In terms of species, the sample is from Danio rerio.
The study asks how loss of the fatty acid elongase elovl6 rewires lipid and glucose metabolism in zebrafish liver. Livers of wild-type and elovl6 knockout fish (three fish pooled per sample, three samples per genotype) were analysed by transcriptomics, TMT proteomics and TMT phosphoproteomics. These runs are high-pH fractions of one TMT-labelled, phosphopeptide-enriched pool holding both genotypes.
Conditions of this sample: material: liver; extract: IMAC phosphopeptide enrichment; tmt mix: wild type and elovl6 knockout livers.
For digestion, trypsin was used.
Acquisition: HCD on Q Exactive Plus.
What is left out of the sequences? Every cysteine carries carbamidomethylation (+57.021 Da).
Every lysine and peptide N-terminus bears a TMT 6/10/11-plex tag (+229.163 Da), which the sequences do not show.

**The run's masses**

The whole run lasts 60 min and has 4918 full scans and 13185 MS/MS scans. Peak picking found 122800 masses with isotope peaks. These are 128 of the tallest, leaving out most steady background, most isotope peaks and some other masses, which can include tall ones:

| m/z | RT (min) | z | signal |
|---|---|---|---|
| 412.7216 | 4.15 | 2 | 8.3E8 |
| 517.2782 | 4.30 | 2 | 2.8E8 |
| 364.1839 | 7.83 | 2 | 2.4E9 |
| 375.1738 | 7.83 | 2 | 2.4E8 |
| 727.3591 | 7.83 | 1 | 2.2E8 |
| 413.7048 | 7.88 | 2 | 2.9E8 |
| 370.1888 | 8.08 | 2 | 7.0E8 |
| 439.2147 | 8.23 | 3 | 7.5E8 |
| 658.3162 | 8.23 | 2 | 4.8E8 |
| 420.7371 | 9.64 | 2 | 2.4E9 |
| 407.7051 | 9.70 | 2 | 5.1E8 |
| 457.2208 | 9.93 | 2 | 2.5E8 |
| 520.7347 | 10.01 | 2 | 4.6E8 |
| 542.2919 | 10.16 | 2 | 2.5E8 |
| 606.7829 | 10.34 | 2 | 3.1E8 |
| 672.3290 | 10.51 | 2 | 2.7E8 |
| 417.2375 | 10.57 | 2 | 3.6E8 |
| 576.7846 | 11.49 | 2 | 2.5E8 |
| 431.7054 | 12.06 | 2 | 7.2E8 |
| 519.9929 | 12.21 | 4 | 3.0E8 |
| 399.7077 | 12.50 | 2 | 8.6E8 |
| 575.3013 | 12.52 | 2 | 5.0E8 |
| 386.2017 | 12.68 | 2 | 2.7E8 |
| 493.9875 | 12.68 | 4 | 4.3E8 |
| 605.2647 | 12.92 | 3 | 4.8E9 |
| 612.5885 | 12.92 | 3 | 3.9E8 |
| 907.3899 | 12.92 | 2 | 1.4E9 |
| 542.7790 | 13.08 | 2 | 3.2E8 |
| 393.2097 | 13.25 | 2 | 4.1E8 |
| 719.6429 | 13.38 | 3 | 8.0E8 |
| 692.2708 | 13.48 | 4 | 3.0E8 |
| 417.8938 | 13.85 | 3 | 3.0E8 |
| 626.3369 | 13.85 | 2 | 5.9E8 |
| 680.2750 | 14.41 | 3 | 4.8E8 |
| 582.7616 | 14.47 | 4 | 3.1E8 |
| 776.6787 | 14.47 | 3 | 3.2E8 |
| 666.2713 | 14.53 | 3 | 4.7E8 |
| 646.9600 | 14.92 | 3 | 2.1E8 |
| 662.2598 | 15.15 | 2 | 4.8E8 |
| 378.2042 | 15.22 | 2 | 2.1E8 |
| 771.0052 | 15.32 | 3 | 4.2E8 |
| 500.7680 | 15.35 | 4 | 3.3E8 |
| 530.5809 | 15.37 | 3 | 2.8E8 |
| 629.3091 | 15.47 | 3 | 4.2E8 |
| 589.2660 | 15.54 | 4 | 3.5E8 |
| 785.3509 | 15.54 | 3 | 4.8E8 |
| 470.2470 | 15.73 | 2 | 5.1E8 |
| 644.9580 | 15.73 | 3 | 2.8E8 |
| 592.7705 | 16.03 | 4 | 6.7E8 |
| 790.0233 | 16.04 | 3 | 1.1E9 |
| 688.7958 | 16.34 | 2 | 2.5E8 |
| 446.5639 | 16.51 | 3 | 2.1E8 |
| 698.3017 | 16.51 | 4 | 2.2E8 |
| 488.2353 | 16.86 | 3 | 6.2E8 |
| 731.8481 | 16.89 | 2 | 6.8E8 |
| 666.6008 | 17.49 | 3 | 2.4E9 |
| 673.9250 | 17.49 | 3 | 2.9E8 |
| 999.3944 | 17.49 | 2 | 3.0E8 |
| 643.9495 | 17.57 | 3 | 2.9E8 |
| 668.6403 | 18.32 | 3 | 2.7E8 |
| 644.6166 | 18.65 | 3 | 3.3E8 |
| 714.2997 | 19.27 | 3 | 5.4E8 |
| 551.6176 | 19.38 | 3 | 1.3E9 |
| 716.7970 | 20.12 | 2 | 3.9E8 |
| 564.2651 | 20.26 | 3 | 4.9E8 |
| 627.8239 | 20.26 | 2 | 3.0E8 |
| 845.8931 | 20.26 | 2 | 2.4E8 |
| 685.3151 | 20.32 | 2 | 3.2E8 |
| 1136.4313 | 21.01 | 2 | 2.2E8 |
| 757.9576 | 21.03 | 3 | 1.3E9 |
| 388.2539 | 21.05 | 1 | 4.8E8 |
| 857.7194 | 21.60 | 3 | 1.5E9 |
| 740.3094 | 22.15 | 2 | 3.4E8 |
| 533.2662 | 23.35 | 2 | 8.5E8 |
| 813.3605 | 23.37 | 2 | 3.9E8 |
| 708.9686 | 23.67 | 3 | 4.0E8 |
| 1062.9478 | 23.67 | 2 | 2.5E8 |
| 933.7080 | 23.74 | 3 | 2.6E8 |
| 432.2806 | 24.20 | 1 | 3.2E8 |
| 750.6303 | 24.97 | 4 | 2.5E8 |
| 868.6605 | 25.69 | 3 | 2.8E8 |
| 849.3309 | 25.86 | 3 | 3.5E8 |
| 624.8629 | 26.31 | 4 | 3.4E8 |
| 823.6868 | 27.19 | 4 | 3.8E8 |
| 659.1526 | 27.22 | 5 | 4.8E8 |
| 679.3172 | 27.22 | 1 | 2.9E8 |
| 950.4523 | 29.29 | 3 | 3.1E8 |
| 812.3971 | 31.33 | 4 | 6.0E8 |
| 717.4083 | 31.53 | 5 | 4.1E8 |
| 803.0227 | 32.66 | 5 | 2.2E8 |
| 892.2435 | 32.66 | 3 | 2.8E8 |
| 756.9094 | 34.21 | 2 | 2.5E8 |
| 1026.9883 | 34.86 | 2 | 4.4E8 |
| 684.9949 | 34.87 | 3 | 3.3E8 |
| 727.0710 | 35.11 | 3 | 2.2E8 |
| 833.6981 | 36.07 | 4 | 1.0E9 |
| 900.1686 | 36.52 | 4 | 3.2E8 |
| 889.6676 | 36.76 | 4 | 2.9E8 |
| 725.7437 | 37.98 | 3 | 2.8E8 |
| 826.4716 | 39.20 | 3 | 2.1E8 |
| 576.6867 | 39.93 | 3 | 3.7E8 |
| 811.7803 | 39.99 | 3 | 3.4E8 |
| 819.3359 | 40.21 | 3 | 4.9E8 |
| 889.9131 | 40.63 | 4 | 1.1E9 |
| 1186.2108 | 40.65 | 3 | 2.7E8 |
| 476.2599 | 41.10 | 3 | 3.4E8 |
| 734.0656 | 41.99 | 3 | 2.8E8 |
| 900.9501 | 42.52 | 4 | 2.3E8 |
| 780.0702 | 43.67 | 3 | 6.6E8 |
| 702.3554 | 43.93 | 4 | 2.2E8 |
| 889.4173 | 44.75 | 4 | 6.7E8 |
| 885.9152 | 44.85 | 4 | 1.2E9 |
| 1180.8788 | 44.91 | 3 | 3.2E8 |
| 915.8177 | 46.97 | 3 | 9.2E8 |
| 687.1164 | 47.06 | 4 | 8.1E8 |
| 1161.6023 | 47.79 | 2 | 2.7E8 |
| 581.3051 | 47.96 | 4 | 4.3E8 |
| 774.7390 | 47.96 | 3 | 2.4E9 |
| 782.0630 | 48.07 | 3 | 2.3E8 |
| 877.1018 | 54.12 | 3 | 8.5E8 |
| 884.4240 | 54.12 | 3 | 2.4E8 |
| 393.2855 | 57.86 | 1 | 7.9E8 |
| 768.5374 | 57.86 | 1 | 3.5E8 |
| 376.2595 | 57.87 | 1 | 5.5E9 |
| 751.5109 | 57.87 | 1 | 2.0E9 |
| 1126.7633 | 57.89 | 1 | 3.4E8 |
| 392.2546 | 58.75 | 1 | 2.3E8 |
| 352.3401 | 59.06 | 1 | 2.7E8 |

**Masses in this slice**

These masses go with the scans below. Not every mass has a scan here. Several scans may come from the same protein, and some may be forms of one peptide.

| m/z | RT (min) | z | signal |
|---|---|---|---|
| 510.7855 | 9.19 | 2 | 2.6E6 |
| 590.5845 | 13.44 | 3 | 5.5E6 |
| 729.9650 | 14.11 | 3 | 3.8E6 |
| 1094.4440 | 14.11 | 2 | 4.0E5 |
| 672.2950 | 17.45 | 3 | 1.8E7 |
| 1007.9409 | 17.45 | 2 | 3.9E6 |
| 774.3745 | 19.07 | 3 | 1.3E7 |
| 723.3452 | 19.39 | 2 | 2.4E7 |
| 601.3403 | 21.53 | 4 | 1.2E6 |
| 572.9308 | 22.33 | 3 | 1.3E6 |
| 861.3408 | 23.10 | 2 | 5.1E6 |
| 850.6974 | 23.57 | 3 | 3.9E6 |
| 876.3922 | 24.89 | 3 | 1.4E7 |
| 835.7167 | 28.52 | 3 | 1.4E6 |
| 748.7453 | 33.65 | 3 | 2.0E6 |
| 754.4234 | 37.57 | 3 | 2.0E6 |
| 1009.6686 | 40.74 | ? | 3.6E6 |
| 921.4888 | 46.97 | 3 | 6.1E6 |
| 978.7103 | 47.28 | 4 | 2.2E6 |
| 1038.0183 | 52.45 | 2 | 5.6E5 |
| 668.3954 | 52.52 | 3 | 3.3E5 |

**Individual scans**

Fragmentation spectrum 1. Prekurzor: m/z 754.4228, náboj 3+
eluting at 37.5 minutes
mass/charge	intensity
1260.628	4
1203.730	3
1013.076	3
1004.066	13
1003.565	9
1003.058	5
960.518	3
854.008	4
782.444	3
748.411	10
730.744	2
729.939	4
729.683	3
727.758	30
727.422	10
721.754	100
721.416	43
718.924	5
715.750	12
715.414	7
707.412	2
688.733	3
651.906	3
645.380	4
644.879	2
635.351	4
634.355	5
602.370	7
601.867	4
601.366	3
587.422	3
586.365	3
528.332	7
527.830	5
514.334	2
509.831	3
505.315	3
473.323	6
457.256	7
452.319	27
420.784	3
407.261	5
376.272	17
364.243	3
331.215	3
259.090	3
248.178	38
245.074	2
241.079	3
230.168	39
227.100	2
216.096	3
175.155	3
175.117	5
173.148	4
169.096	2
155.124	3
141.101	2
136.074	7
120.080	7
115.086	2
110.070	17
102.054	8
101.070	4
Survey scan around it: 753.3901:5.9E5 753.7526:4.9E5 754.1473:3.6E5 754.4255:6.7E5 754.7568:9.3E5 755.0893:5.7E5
Proposed peptides:
1. TGS[Phospho]FTGVVGQDGLKK (fairly high)
2. TGSFT[Phospho]GVVGQDGLKK (very low)
Localization is not certain.
Assigned peaks under the best match: 101.070 is imm(Q), 120.080 is imm(F), 230.168 is intact tag, 331.215 is b1, 376.272 is y1, 452.319 is y4(2+), 457.256 is b3-H3PO4, 509.831 is y5(2+), 602.370 is y7(2+), 651.906 is y8(2+), 721.754 is parent-H3PO4(3+), 748.411 is parent-H2O(3+), 854.008 is y12(2+), 960.518 is b8-H3PO4, 1203.730 is y7, 1260.628 is b11-H3PO4

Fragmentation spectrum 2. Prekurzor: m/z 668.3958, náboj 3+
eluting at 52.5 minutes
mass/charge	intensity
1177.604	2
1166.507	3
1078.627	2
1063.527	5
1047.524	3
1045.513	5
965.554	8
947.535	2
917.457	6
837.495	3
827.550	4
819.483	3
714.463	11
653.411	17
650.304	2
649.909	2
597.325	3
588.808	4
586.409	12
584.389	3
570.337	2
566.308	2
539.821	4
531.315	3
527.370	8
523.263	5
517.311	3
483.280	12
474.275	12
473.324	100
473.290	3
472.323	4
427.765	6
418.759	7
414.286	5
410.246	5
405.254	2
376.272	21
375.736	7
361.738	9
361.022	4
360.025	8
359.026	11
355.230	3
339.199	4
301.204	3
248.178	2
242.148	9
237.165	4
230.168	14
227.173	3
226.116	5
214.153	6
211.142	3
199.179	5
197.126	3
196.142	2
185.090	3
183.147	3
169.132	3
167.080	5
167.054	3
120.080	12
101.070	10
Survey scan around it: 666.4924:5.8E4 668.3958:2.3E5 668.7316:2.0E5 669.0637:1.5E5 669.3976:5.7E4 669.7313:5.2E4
Proposed peptides:
1. ALIGS[Phospho]PSQILQIPK (high)
Assigned peaks: 101.070 is imm(Q), 167.080 is PS-H2O internal, 183.147 is IP-CO internal, 185.090 is PS internal, 199.179 is LI-CO internal, 211.142 is IP internal, 214.153 is QI-CO internal, 227.173 is LI internal, 230.168 is intact tag, 237.165 is y2(2+), 242.148 is QI internal, 301.204 is b1, 339.199 is QIP internal, 355.230 is QIL internal, 376.272 is y1, 414.286 is b2, 473.324 is y2, 527.370 is b3, 584.389 is b4, 586.409 is y3, 653.411 is b5-H3PO4, 714.463 is y4, 827.550 is y5, 837.495 is b7-H3PO4, 917.457 is b7-H2O, 965.554 is b8-H3PO4, 1045.513 is b8-H2O, 1063.527 is b8, 1078.627 is b9-H3PO4

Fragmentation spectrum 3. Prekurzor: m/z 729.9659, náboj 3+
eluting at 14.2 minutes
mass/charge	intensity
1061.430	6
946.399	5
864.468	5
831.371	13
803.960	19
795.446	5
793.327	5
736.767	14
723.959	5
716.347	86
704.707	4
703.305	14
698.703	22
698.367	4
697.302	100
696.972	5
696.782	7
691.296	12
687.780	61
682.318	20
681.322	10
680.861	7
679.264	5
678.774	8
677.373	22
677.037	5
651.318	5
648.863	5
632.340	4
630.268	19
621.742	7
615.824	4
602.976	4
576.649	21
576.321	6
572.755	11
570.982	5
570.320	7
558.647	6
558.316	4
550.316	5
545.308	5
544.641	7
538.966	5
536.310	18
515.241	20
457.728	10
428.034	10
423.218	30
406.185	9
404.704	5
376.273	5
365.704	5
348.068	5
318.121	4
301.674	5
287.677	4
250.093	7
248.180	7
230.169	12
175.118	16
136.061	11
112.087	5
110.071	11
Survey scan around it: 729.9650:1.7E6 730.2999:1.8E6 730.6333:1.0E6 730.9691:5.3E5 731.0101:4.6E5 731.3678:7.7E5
Proposed peptides:
1. SREQDS[Phospho]DDDDPNVACR (high)
Assigned peaks: 112.087 is imm(R-NH3), 175.118 is y1, 230.169 is intact tag, 301.674 is b3(2+), 318.121 is y2-NH3, 365.704 is b4(2+), 406.185 is y3, 423.218 is b5(2+), 457.728 is b6-H3PO4(2+), 515.241 is b7-H3PO4(2+), 572.755 is b8-H3PO4(2+), 621.742 is b8(2+), 630.268 is b9-H3PO4(2+), 687.780 is b10-H3PO4(2+), 697.302 is parent-H3PO4(3+), 716.347 is y6, 723.959 is parent-H2O(3+), 736.767 is b10(2+), 793.327 is b12-H3PO4(2+), 831.371 is y7, 946.399 is y8, 1061.430 is y9

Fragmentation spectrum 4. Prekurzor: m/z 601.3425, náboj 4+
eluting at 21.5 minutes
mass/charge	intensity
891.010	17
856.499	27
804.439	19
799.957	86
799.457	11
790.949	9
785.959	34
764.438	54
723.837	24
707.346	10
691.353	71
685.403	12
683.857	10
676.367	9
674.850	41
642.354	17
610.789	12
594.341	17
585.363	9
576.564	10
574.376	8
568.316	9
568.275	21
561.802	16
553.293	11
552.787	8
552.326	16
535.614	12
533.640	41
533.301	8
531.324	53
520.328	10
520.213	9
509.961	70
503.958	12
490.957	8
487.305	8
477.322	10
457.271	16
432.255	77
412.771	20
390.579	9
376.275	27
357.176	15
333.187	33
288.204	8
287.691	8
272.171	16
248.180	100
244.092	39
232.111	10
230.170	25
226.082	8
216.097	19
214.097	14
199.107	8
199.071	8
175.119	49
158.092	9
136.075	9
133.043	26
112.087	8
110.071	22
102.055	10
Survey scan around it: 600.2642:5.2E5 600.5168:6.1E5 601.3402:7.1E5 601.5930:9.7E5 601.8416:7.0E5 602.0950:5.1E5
Proposed peptides: not identified

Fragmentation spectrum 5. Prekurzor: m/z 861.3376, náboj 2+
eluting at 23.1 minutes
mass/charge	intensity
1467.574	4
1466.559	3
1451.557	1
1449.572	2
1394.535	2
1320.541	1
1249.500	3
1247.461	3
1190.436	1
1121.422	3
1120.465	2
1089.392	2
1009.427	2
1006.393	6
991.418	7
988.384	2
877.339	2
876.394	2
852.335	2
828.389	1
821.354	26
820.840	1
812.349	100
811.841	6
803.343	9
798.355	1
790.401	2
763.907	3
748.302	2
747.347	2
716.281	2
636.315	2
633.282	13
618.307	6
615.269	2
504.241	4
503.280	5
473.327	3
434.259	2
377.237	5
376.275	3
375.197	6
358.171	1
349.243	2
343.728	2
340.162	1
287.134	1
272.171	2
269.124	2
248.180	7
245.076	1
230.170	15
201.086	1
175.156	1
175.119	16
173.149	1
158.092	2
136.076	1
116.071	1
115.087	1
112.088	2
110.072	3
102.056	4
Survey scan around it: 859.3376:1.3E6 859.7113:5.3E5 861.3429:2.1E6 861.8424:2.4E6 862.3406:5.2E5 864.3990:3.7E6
Proposed peptides:
1. FGS[Phospho]DEEDEEAER (high)
Assigned peaks: 102.056 is imm(E), 112.088 is imm(R-NH3), 158.092 is y1-NH3, 175.119 is y1, 201.086 is EA internal, 230.170 is intact tag, 245.076 is DE internal, 287.134 is y2-NH3, 349.243 is a1, 358.171 is y3-NH3, 375.197 is y3, 377.237 is b1, 434.259 is b2, 503.280 is b3-H3PO4, 504.241 is y4, 615.269 is y5-H2O, 618.307 is b4-H3PO4, 633.282 is y5, 716.281 is b4, 747.347 is b5-H3PO4, 748.302 is y6, 812.349 is parent-H3PO4(2+), 852.335 is parent-H2O(2+), 876.394 is b6-H3PO4, 988.384 is y8-H2O, 991.418 is b7-H3PO4, 1006.393 is y8, 1089.392 is b7, 1120.465 is b8-H3PO4, 1121.422 is y9, 1190.436 is y10-H3PO4, 1247.461 is y11-H3PO4, 1249.500 is b9-H3PO4, 1320.541 is b10-H3PO4, 1449.572 is b11-H3PO4

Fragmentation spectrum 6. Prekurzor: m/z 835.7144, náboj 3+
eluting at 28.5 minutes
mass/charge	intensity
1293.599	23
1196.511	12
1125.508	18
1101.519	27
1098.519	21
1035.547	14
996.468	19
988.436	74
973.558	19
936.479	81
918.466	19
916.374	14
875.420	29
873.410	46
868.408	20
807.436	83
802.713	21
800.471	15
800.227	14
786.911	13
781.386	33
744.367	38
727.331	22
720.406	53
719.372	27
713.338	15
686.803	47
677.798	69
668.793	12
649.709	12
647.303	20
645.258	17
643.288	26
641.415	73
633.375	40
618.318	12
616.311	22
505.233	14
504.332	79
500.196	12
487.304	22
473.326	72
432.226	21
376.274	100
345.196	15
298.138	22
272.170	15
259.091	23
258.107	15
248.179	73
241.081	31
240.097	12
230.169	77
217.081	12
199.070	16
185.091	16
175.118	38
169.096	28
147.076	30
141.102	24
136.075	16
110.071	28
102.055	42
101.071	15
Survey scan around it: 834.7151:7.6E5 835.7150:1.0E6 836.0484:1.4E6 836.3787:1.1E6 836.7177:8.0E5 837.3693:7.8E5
Proposed peptides:
1. DSPSQEDIS[Phospho]DSVESSEQK (fairly high)
2. DSPSQEDISDS[Phospho]VESSEQK (very low)
Localization is not certain.
Assigned peaks under the best match: 101.071 is imm(Q), 102.055 is imm(E), 230.169 is intact tag, 345.196 is b1, 376.274 is y1, 432.226 is b2, 487.304 is y2-NH3, 504.332 is y2, 616.311 is b4, 633.375 is y3, 720.406 is y4, 744.367 is b5, 807.436 is y5, 873.410 is b6, 918.466 is y6-H2O, 936.479 is y6, 988.436 is b7, 1035.547 is y7, 1101.519 is b8

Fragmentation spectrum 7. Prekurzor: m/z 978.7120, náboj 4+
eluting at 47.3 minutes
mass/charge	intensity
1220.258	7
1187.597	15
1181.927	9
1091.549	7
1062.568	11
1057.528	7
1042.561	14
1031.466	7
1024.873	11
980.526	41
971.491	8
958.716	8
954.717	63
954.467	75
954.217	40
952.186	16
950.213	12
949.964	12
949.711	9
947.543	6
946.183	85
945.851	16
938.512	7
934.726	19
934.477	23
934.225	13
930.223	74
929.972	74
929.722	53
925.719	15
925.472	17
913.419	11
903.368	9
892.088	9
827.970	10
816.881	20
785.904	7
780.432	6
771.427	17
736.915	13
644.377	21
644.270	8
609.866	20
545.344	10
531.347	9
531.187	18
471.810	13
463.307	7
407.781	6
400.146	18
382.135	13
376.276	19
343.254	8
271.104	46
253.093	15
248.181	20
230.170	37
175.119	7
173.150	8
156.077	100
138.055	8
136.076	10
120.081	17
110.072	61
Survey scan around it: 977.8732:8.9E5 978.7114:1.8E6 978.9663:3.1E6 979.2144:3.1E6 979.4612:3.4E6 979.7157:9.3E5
Proposed peptides:
1. LNKQFES[Phospho]GQSLGGS[Phospho]LDGAKEDMQLMEDH (medium)
2. LNKQFES[Phospho]GQS[Phospho]LGGSLDGAKEDMQLMEDH (very low)
Localization is not certain.
Assigned peaks under the best match: 110.072 is imm(H), 120.081 is imm(F), 156.077 is y1, 230.170 is intact tag, 253.093 is y2-H2O, 271.104 is y2, 343.254 is b1, 382.135 is y3-H2O, 400.146 is y3, 407.781 is b3(2+), 471.810 is b4(2+), 531.187 is y4, 545.344 is b5(2+), 609.866 is b6(2+), 644.270 is y5, 644.377 is b7-H3PO4(2+), 736.915 is b9-H3PO4(2+), 780.432 is b10-H3PO4(2+), 785.904 is b9(2+), 816.881 is y12(2+), 903.368 is y7, 934.477 is b13-NH3(2+), 954.217 is parent-H3PO4(4+), 954.467 is parent-H3PO4(4+)+i, 954.717 is parent-H3PO4(4+)+2i, 1091.549 is b16-H3PO4(2+)

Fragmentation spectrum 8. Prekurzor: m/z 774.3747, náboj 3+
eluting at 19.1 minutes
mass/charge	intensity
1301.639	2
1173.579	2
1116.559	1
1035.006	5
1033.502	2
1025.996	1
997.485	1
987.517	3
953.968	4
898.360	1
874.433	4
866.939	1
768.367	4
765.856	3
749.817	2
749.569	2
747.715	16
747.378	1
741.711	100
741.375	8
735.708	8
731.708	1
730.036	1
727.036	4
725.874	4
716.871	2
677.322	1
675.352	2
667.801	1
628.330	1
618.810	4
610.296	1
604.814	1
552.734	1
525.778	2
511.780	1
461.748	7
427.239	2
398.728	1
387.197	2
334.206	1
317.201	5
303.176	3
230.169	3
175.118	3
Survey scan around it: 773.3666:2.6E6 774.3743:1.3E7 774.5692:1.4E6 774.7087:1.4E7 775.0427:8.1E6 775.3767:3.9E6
Proposed peptides:
1. SPPREGS[Phospho]QGELTPANSQTR (high)
Assigned peaks: 175.118 is y1, 230.169 is intact tag, 317.201 is b1, 334.206 is b4(2+), 387.197 is y7(2+), 398.728 is b5(2+), 427.239 is b6(2+), 461.748 is b7-H3PO4(2+), 525.778 is b8-H3PO4(2+), 618.810 is b10-H3PO4(2+), 667.801 is b10(2+), 675.352 is b11-H3PO4(2+), 725.874 is b12-H3PO4(2+), 741.711 is parent-H3PO4(3+), 765.856 is b12-H2O(2+), 768.367 is parent-H2O(3+), 866.939 is b15-H3PO4(2+), 874.433 is y8, 953.968 is y18-H3PO4(2+), 987.517 is y9, 1116.559 is y10, 1173.579 is y11, 1301.639 is y12

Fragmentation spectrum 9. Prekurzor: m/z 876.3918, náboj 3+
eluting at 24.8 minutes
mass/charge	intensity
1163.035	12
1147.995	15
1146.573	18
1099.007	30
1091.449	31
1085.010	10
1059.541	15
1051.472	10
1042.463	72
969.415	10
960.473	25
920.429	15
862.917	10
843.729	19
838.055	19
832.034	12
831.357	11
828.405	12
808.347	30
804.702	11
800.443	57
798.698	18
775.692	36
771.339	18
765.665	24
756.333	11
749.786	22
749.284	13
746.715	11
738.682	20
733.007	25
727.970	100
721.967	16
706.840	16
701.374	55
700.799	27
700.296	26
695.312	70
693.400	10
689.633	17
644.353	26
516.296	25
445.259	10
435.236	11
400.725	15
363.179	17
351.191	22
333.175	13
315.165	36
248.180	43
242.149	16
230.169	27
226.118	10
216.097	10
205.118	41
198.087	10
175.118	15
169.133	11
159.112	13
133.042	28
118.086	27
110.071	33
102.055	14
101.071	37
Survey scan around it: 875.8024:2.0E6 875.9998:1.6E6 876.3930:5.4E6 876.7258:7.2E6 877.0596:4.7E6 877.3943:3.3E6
Proposed peptides:
1. NTAQGVCVSHESRS[Phospho]DEDLQSV (medium)
2. NTAQGVCVSHES[Phospho]RSDEDLQSV (very low)
Localization is not certain.
Assigned peaks under the best match: 101.071 is imm(Q), 102.055 is imm(E), 110.071 is imm(H), 118.086 is y1, 133.042 is imm(C(cam)), 198.087 is QS-H2O internal, 205.118 is y2, 216.097 is QS internal, 230.169 is intact tag, 242.149 is LQ internal, 315.165 is y3-H2O, 333.175 is y3, 445.259 is b2, 516.296 is b3, 644.353 is b4, 701.374 is b5, 706.840 is b11(2+), 800.443 is b6, 828.405 is b13(2+), 843.729 is parent-H3PO4(3+), 862.917 is b14-H3PO4(2+), 920.429 is b15-H3PO4(2+), 960.473 is b7, 969.415 is b15(2+), 1042.463 is b17-H3PO4(2+), 1059.541 is b8, 1091.449 is b17(2+), 1099.007 is b18-H3PO4(2+), 1146.573 is b9, 1147.995 is b18(2+), 1163.035 is b19-H3PO4(2+)

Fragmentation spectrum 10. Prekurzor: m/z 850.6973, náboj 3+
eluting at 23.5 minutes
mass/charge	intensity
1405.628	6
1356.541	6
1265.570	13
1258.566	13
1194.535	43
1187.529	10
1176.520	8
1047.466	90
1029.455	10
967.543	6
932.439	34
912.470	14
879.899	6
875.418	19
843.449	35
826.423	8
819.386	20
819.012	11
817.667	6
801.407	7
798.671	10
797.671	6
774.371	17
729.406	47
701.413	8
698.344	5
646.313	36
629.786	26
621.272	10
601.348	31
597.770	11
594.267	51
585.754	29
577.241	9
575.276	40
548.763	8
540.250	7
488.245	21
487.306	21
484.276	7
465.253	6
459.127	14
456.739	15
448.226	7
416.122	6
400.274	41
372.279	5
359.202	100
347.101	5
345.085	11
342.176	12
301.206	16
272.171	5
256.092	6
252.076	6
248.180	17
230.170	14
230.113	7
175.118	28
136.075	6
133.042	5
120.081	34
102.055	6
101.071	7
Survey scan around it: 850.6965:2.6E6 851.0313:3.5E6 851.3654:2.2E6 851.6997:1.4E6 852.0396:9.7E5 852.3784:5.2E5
Proposed peptides:
1. AVSNQNS[Phospho]CDAFN[Deamidated]GTQASEPSR (fairly high)
Assigned peaks: 101.071 is imm(Q), 102.055 is imm(E), 120.081 is imm(F), 133.042 is imm(C(cam)), 175.118 is y1, 230.113 is TQ internal, 230.170 is intact tag, 301.206 is b1, 342.176 is y3-NH3, 347.101 is CDA internal, 359.202 is y3, 372.279 is a2, 400.274 is b2, 487.306 is b3, 488.245 is y4, 575.276 is y5, 597.770 is y11(2+), 601.348 is b4, 646.313 is y6, 701.413 is a5, 729.406 is b5, 774.371 is y7, 826.423 is b6-NH3, 843.449 is b6, 875.418 is y8, 912.470 is b7-H3PO4, 932.439 is y9, 1029.455 is y10-H2O, 1047.466 is y10, 1176.520 is y11-H2O, 1187.529 is b9-H3PO4, 1194.535 is y11, 1258.566 is b10-H3PO4, 1265.570 is y12, 1356.541 is b10, 1405.628 is b11-H3PO4

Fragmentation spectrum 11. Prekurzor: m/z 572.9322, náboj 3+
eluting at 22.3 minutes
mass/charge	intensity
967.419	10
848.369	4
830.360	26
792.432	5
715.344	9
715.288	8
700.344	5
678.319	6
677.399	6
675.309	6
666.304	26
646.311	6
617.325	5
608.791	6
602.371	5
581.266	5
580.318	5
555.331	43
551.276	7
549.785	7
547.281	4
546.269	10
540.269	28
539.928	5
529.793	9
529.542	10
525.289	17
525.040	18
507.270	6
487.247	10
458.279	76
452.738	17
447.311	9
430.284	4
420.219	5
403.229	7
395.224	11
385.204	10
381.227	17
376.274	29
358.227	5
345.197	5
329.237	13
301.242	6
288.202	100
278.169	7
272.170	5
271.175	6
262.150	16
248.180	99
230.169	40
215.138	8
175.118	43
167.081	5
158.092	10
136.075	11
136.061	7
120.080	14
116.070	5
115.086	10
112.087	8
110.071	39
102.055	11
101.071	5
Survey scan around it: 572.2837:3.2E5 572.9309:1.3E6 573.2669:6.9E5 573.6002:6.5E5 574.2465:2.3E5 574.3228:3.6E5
Proposed peptides:
1. VEPPHDS[Phospho]QDDLR (high)
Assigned peaks: 101.071 is imm(Q), 102.055 is imm(E), 110.071 is imm(H), 112.087 is imm(R-NH3), 158.092 is y1-NH3, 175.118 is y1, 230.169 is intact tag, 271.175 is y2-NH3, 288.202 is y2, 301.242 is a1, 329.237 is b1, 395.224 is b5(2+), 403.229 is y3, 430.284 is a2, 452.738 is b6(2+), 458.279 is b2, 487.247 is b7-H3PO4(2+), 540.269 is parent-H3PO4(3+), 551.276 is b8-H3PO4(2+), 555.331 is b3, 581.266 is y10-H3PO4(2+), 608.791 is b9-H3PO4(2+), 646.311 is y5, 666.304 is b10-H3PO4(2+), 715.288 is b10(2+), 830.360 is y7-H3PO4, 967.419 is y8-H3PO4

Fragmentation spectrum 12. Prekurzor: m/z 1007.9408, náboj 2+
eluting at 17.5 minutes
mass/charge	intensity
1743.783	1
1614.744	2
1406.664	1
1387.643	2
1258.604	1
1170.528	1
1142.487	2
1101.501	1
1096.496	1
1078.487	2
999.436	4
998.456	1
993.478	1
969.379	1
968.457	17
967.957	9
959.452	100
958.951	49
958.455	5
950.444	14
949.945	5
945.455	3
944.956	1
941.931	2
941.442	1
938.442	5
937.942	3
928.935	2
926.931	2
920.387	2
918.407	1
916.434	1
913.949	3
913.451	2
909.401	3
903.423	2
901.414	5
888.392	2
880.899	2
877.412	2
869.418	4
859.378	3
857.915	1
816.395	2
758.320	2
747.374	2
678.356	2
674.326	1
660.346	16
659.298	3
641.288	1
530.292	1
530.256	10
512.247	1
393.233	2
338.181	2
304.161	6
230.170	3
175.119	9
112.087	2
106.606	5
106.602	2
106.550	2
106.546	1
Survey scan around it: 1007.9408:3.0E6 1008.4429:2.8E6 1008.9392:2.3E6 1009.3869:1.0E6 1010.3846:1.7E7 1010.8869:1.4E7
Proposed peptides:
1. SCNRS[Phospho]LEAEEPEER (high)
Assigned peaks: 112.087 is imm(R-NH3), 175.119 is y1, 230.170 is intact tag, 304.161 is y2, 512.247 is y4-H2O, 530.256 is y4, 641.288 is y5-H2O, 659.298 is y5, 747.374 is b4, 816.395 is b5-H3PO4, 859.378 is y7, 958.951 is parent-H3PO4(2+), 959.452 is parent-H3PO4(2+)+i, 1101.501 is y9, 1170.528 is y10-H3PO4, 1258.604 is b9-H3PO4, 1387.643 is b10-H3PO4

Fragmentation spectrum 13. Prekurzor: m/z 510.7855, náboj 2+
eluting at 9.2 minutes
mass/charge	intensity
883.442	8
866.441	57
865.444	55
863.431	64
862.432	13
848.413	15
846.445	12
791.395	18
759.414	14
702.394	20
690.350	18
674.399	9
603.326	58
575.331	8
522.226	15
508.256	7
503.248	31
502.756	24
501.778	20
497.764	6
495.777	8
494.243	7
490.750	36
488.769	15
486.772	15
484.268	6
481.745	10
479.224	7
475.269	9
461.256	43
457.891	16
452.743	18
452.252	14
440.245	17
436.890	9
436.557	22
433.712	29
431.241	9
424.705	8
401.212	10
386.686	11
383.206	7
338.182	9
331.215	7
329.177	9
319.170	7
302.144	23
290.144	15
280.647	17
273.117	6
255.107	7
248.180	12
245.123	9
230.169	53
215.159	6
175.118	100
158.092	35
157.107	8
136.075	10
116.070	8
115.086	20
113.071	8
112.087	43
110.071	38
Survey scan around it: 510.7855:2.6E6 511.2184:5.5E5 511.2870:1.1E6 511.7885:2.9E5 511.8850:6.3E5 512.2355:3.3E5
Proposed peptides:
1. TSGQVGSR (high)
Assigned peaks: 112.087 is imm(R-NH3), 157.107 is y1-H2O, 158.092 is y1-NH3, 175.118 is y1, 230.169 is intact tag, 245.123 is y2-NH3, 255.107 is SGQ-H2O internal, 273.117 is SGQ internal, 302.144 is y3-NH3, 319.170 is y3, 331.215 is b1, 401.212 is y4-NH3, 475.269 is b3, 501.778 is parent-H2O(2+), 575.331 is a4, 603.326 is b4, 674.399 is a5, 690.350 is y7, 702.394 is b5, 759.414 is b6, 846.445 is b7

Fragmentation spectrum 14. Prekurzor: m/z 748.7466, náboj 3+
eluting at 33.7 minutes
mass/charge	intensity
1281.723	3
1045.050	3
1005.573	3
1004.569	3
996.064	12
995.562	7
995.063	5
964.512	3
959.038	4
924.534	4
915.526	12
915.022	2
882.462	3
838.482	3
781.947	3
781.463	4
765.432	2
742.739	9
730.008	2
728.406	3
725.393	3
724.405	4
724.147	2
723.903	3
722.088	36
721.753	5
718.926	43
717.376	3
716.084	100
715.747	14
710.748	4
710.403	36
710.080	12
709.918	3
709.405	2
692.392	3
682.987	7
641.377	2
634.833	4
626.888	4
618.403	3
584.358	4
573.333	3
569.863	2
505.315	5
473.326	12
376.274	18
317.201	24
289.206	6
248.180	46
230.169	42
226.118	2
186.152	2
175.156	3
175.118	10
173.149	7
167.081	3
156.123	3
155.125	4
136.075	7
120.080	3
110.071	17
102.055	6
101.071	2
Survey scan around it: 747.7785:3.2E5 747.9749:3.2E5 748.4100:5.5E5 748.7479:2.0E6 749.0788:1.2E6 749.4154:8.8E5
Proposed peptides:
1. SPGLGS[Phospho]PSNKYIEK (fairly high)
Assigned peaks: 102.055 is imm(E), 136.075 is imm(Y), 230.169 is intact tag, 289.206 is a1, 317.201 is b1, 376.274 is y1, 505.315 is y2, 569.863 is y5(2+), 584.358 is b4, 618.403 is y3, 626.888 is y6(2+), 641.377 is b5, 709.918 is y8-H2O(2+), 710.403 is b6-H3PO4, 716.084 is parent-H3PO4(3+), 718.926 is y8(2+), 742.739 is parent-H2O(3+), 781.463 is y4, 781.947 is y10-H3PO4(2+), 838.482 is y11-H3PO4(2+), 915.526 is y13-H3PO4(2+), 964.512 is y13(2+)

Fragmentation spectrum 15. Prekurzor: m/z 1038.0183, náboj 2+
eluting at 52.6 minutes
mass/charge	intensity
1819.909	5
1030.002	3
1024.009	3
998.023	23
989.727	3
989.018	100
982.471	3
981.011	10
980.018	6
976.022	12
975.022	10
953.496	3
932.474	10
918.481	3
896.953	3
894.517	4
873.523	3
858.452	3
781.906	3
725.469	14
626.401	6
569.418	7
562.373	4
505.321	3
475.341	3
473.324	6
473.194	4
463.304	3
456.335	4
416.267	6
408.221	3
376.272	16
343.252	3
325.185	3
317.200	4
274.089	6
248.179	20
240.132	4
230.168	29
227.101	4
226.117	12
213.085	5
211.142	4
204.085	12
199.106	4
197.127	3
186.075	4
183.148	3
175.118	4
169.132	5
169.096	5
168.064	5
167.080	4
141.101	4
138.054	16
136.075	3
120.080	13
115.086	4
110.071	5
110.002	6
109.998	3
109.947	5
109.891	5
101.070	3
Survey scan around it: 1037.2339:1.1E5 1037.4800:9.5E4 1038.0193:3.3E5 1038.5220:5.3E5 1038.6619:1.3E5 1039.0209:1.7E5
Proposed peptides: no confident match

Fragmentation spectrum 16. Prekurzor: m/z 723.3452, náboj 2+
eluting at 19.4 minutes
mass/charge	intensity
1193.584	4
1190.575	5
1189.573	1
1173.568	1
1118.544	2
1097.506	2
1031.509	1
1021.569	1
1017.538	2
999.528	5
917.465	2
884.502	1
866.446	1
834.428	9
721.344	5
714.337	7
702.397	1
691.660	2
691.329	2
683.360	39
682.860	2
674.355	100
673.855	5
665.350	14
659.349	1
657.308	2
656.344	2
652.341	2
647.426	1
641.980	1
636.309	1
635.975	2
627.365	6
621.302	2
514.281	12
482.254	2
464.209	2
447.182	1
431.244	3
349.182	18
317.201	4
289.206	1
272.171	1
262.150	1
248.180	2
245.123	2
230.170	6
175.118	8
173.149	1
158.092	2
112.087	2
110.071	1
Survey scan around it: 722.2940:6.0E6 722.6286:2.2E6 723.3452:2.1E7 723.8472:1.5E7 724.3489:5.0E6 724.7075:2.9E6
Proposed peptides:
1. SNT[Phospho]IGTVDSSR (high)
Assigned peaks: 112.087 is imm(R-NH3), 158.092 is y1-NH3, 175.118 is y1, 230.170 is intact tag, 245.123 is y2-NH3, 262.150 is y2, 289.206 is a1, 317.201 is b1, 349.182 is y3, 431.244 is b2, 447.182 is y4-NH3, 464.209 is y4, 514.281 is b3-H3PO4, 627.365 is b4-H3PO4, 674.355 is parent-H3PO4(2+), 714.337 is parent-H2O(2+), 721.344 is y7, 834.428 is y8, 884.502 is b7-H3PO4, 917.465 is y9-H3PO4, 999.528 is b8-H3PO4, 1031.509 is y10-H3PO4, 1097.506 is b8

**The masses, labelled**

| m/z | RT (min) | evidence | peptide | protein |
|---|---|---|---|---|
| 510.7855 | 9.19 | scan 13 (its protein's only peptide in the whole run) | TSGQVGSR | mib1 (rests on one peptide) |
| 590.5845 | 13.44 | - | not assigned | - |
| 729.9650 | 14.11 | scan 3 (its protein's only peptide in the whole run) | SREQDS[Phospho]DDDDPNVACR | kdm3b (rests on one peptide) |
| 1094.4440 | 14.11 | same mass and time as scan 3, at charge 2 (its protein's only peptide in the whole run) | SREQDS[Phospho]DDDDPNVACR | kdm3b (rests on one peptide) |
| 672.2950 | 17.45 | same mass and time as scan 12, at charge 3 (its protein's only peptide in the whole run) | SCNRS[Phospho]LEAEEPEER | plce1 (rests on one peptide) |
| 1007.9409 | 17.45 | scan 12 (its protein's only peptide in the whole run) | SCNRS[Phospho]LEAEEPEER | plce1 (rests on one peptide) |
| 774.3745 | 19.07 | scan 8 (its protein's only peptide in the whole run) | SPPREGS[Phospho]QGELTPANSQTR | gps1 (rests on one peptide) |
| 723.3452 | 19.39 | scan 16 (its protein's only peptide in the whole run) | SNT[Phospho]IGTVDSSR | gab1 (rests on one peptide) |
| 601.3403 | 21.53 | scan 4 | not assigned | - |
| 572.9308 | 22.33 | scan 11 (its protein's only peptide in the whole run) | VEPPHDS[Phospho]QDDLR | tmem94 (rests on one peptide) |
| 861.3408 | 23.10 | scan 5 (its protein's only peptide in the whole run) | FGS[Phospho]DEEDEEAER | eef1da (rests on one peptide) |
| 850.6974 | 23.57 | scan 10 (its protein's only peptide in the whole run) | AVSNQNS[Phospho]CDAFN[Deamidated]GTQASEPSR | yrk (rests on one peptide) |
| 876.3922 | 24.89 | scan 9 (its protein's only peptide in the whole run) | NTAQGVCVSHESRS[Phospho]DEDLQSV (site uncertain) | cnnm3 (rests on one peptide) |
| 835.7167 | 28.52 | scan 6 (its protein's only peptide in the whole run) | DSPSQEDIS[Phospho]DSVESSEQK (site uncertain) | timeless (rests on one peptide) |
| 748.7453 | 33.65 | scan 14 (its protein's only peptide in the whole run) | SPGLGS[Phospho]PSNKYIEK | arid4a (rests on one peptide) |
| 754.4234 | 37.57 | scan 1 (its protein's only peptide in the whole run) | TGS[Phospho]FTGVVGQDGLKK (site uncertain) | cracdla (rests on one peptide) |
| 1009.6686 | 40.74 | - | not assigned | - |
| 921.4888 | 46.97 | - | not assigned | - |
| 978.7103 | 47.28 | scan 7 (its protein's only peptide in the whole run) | LNKQFES[Phospho]GQSLGGS[Phospho]LDGAKEDMQLMEDH (site uncertain) | gja13.1 (rests on one peptide) |
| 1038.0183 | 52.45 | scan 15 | not assigned | - |
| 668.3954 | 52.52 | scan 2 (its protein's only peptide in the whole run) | ALIGS[Phospho]PSQILQIPK | emsy (rests on one peptide) |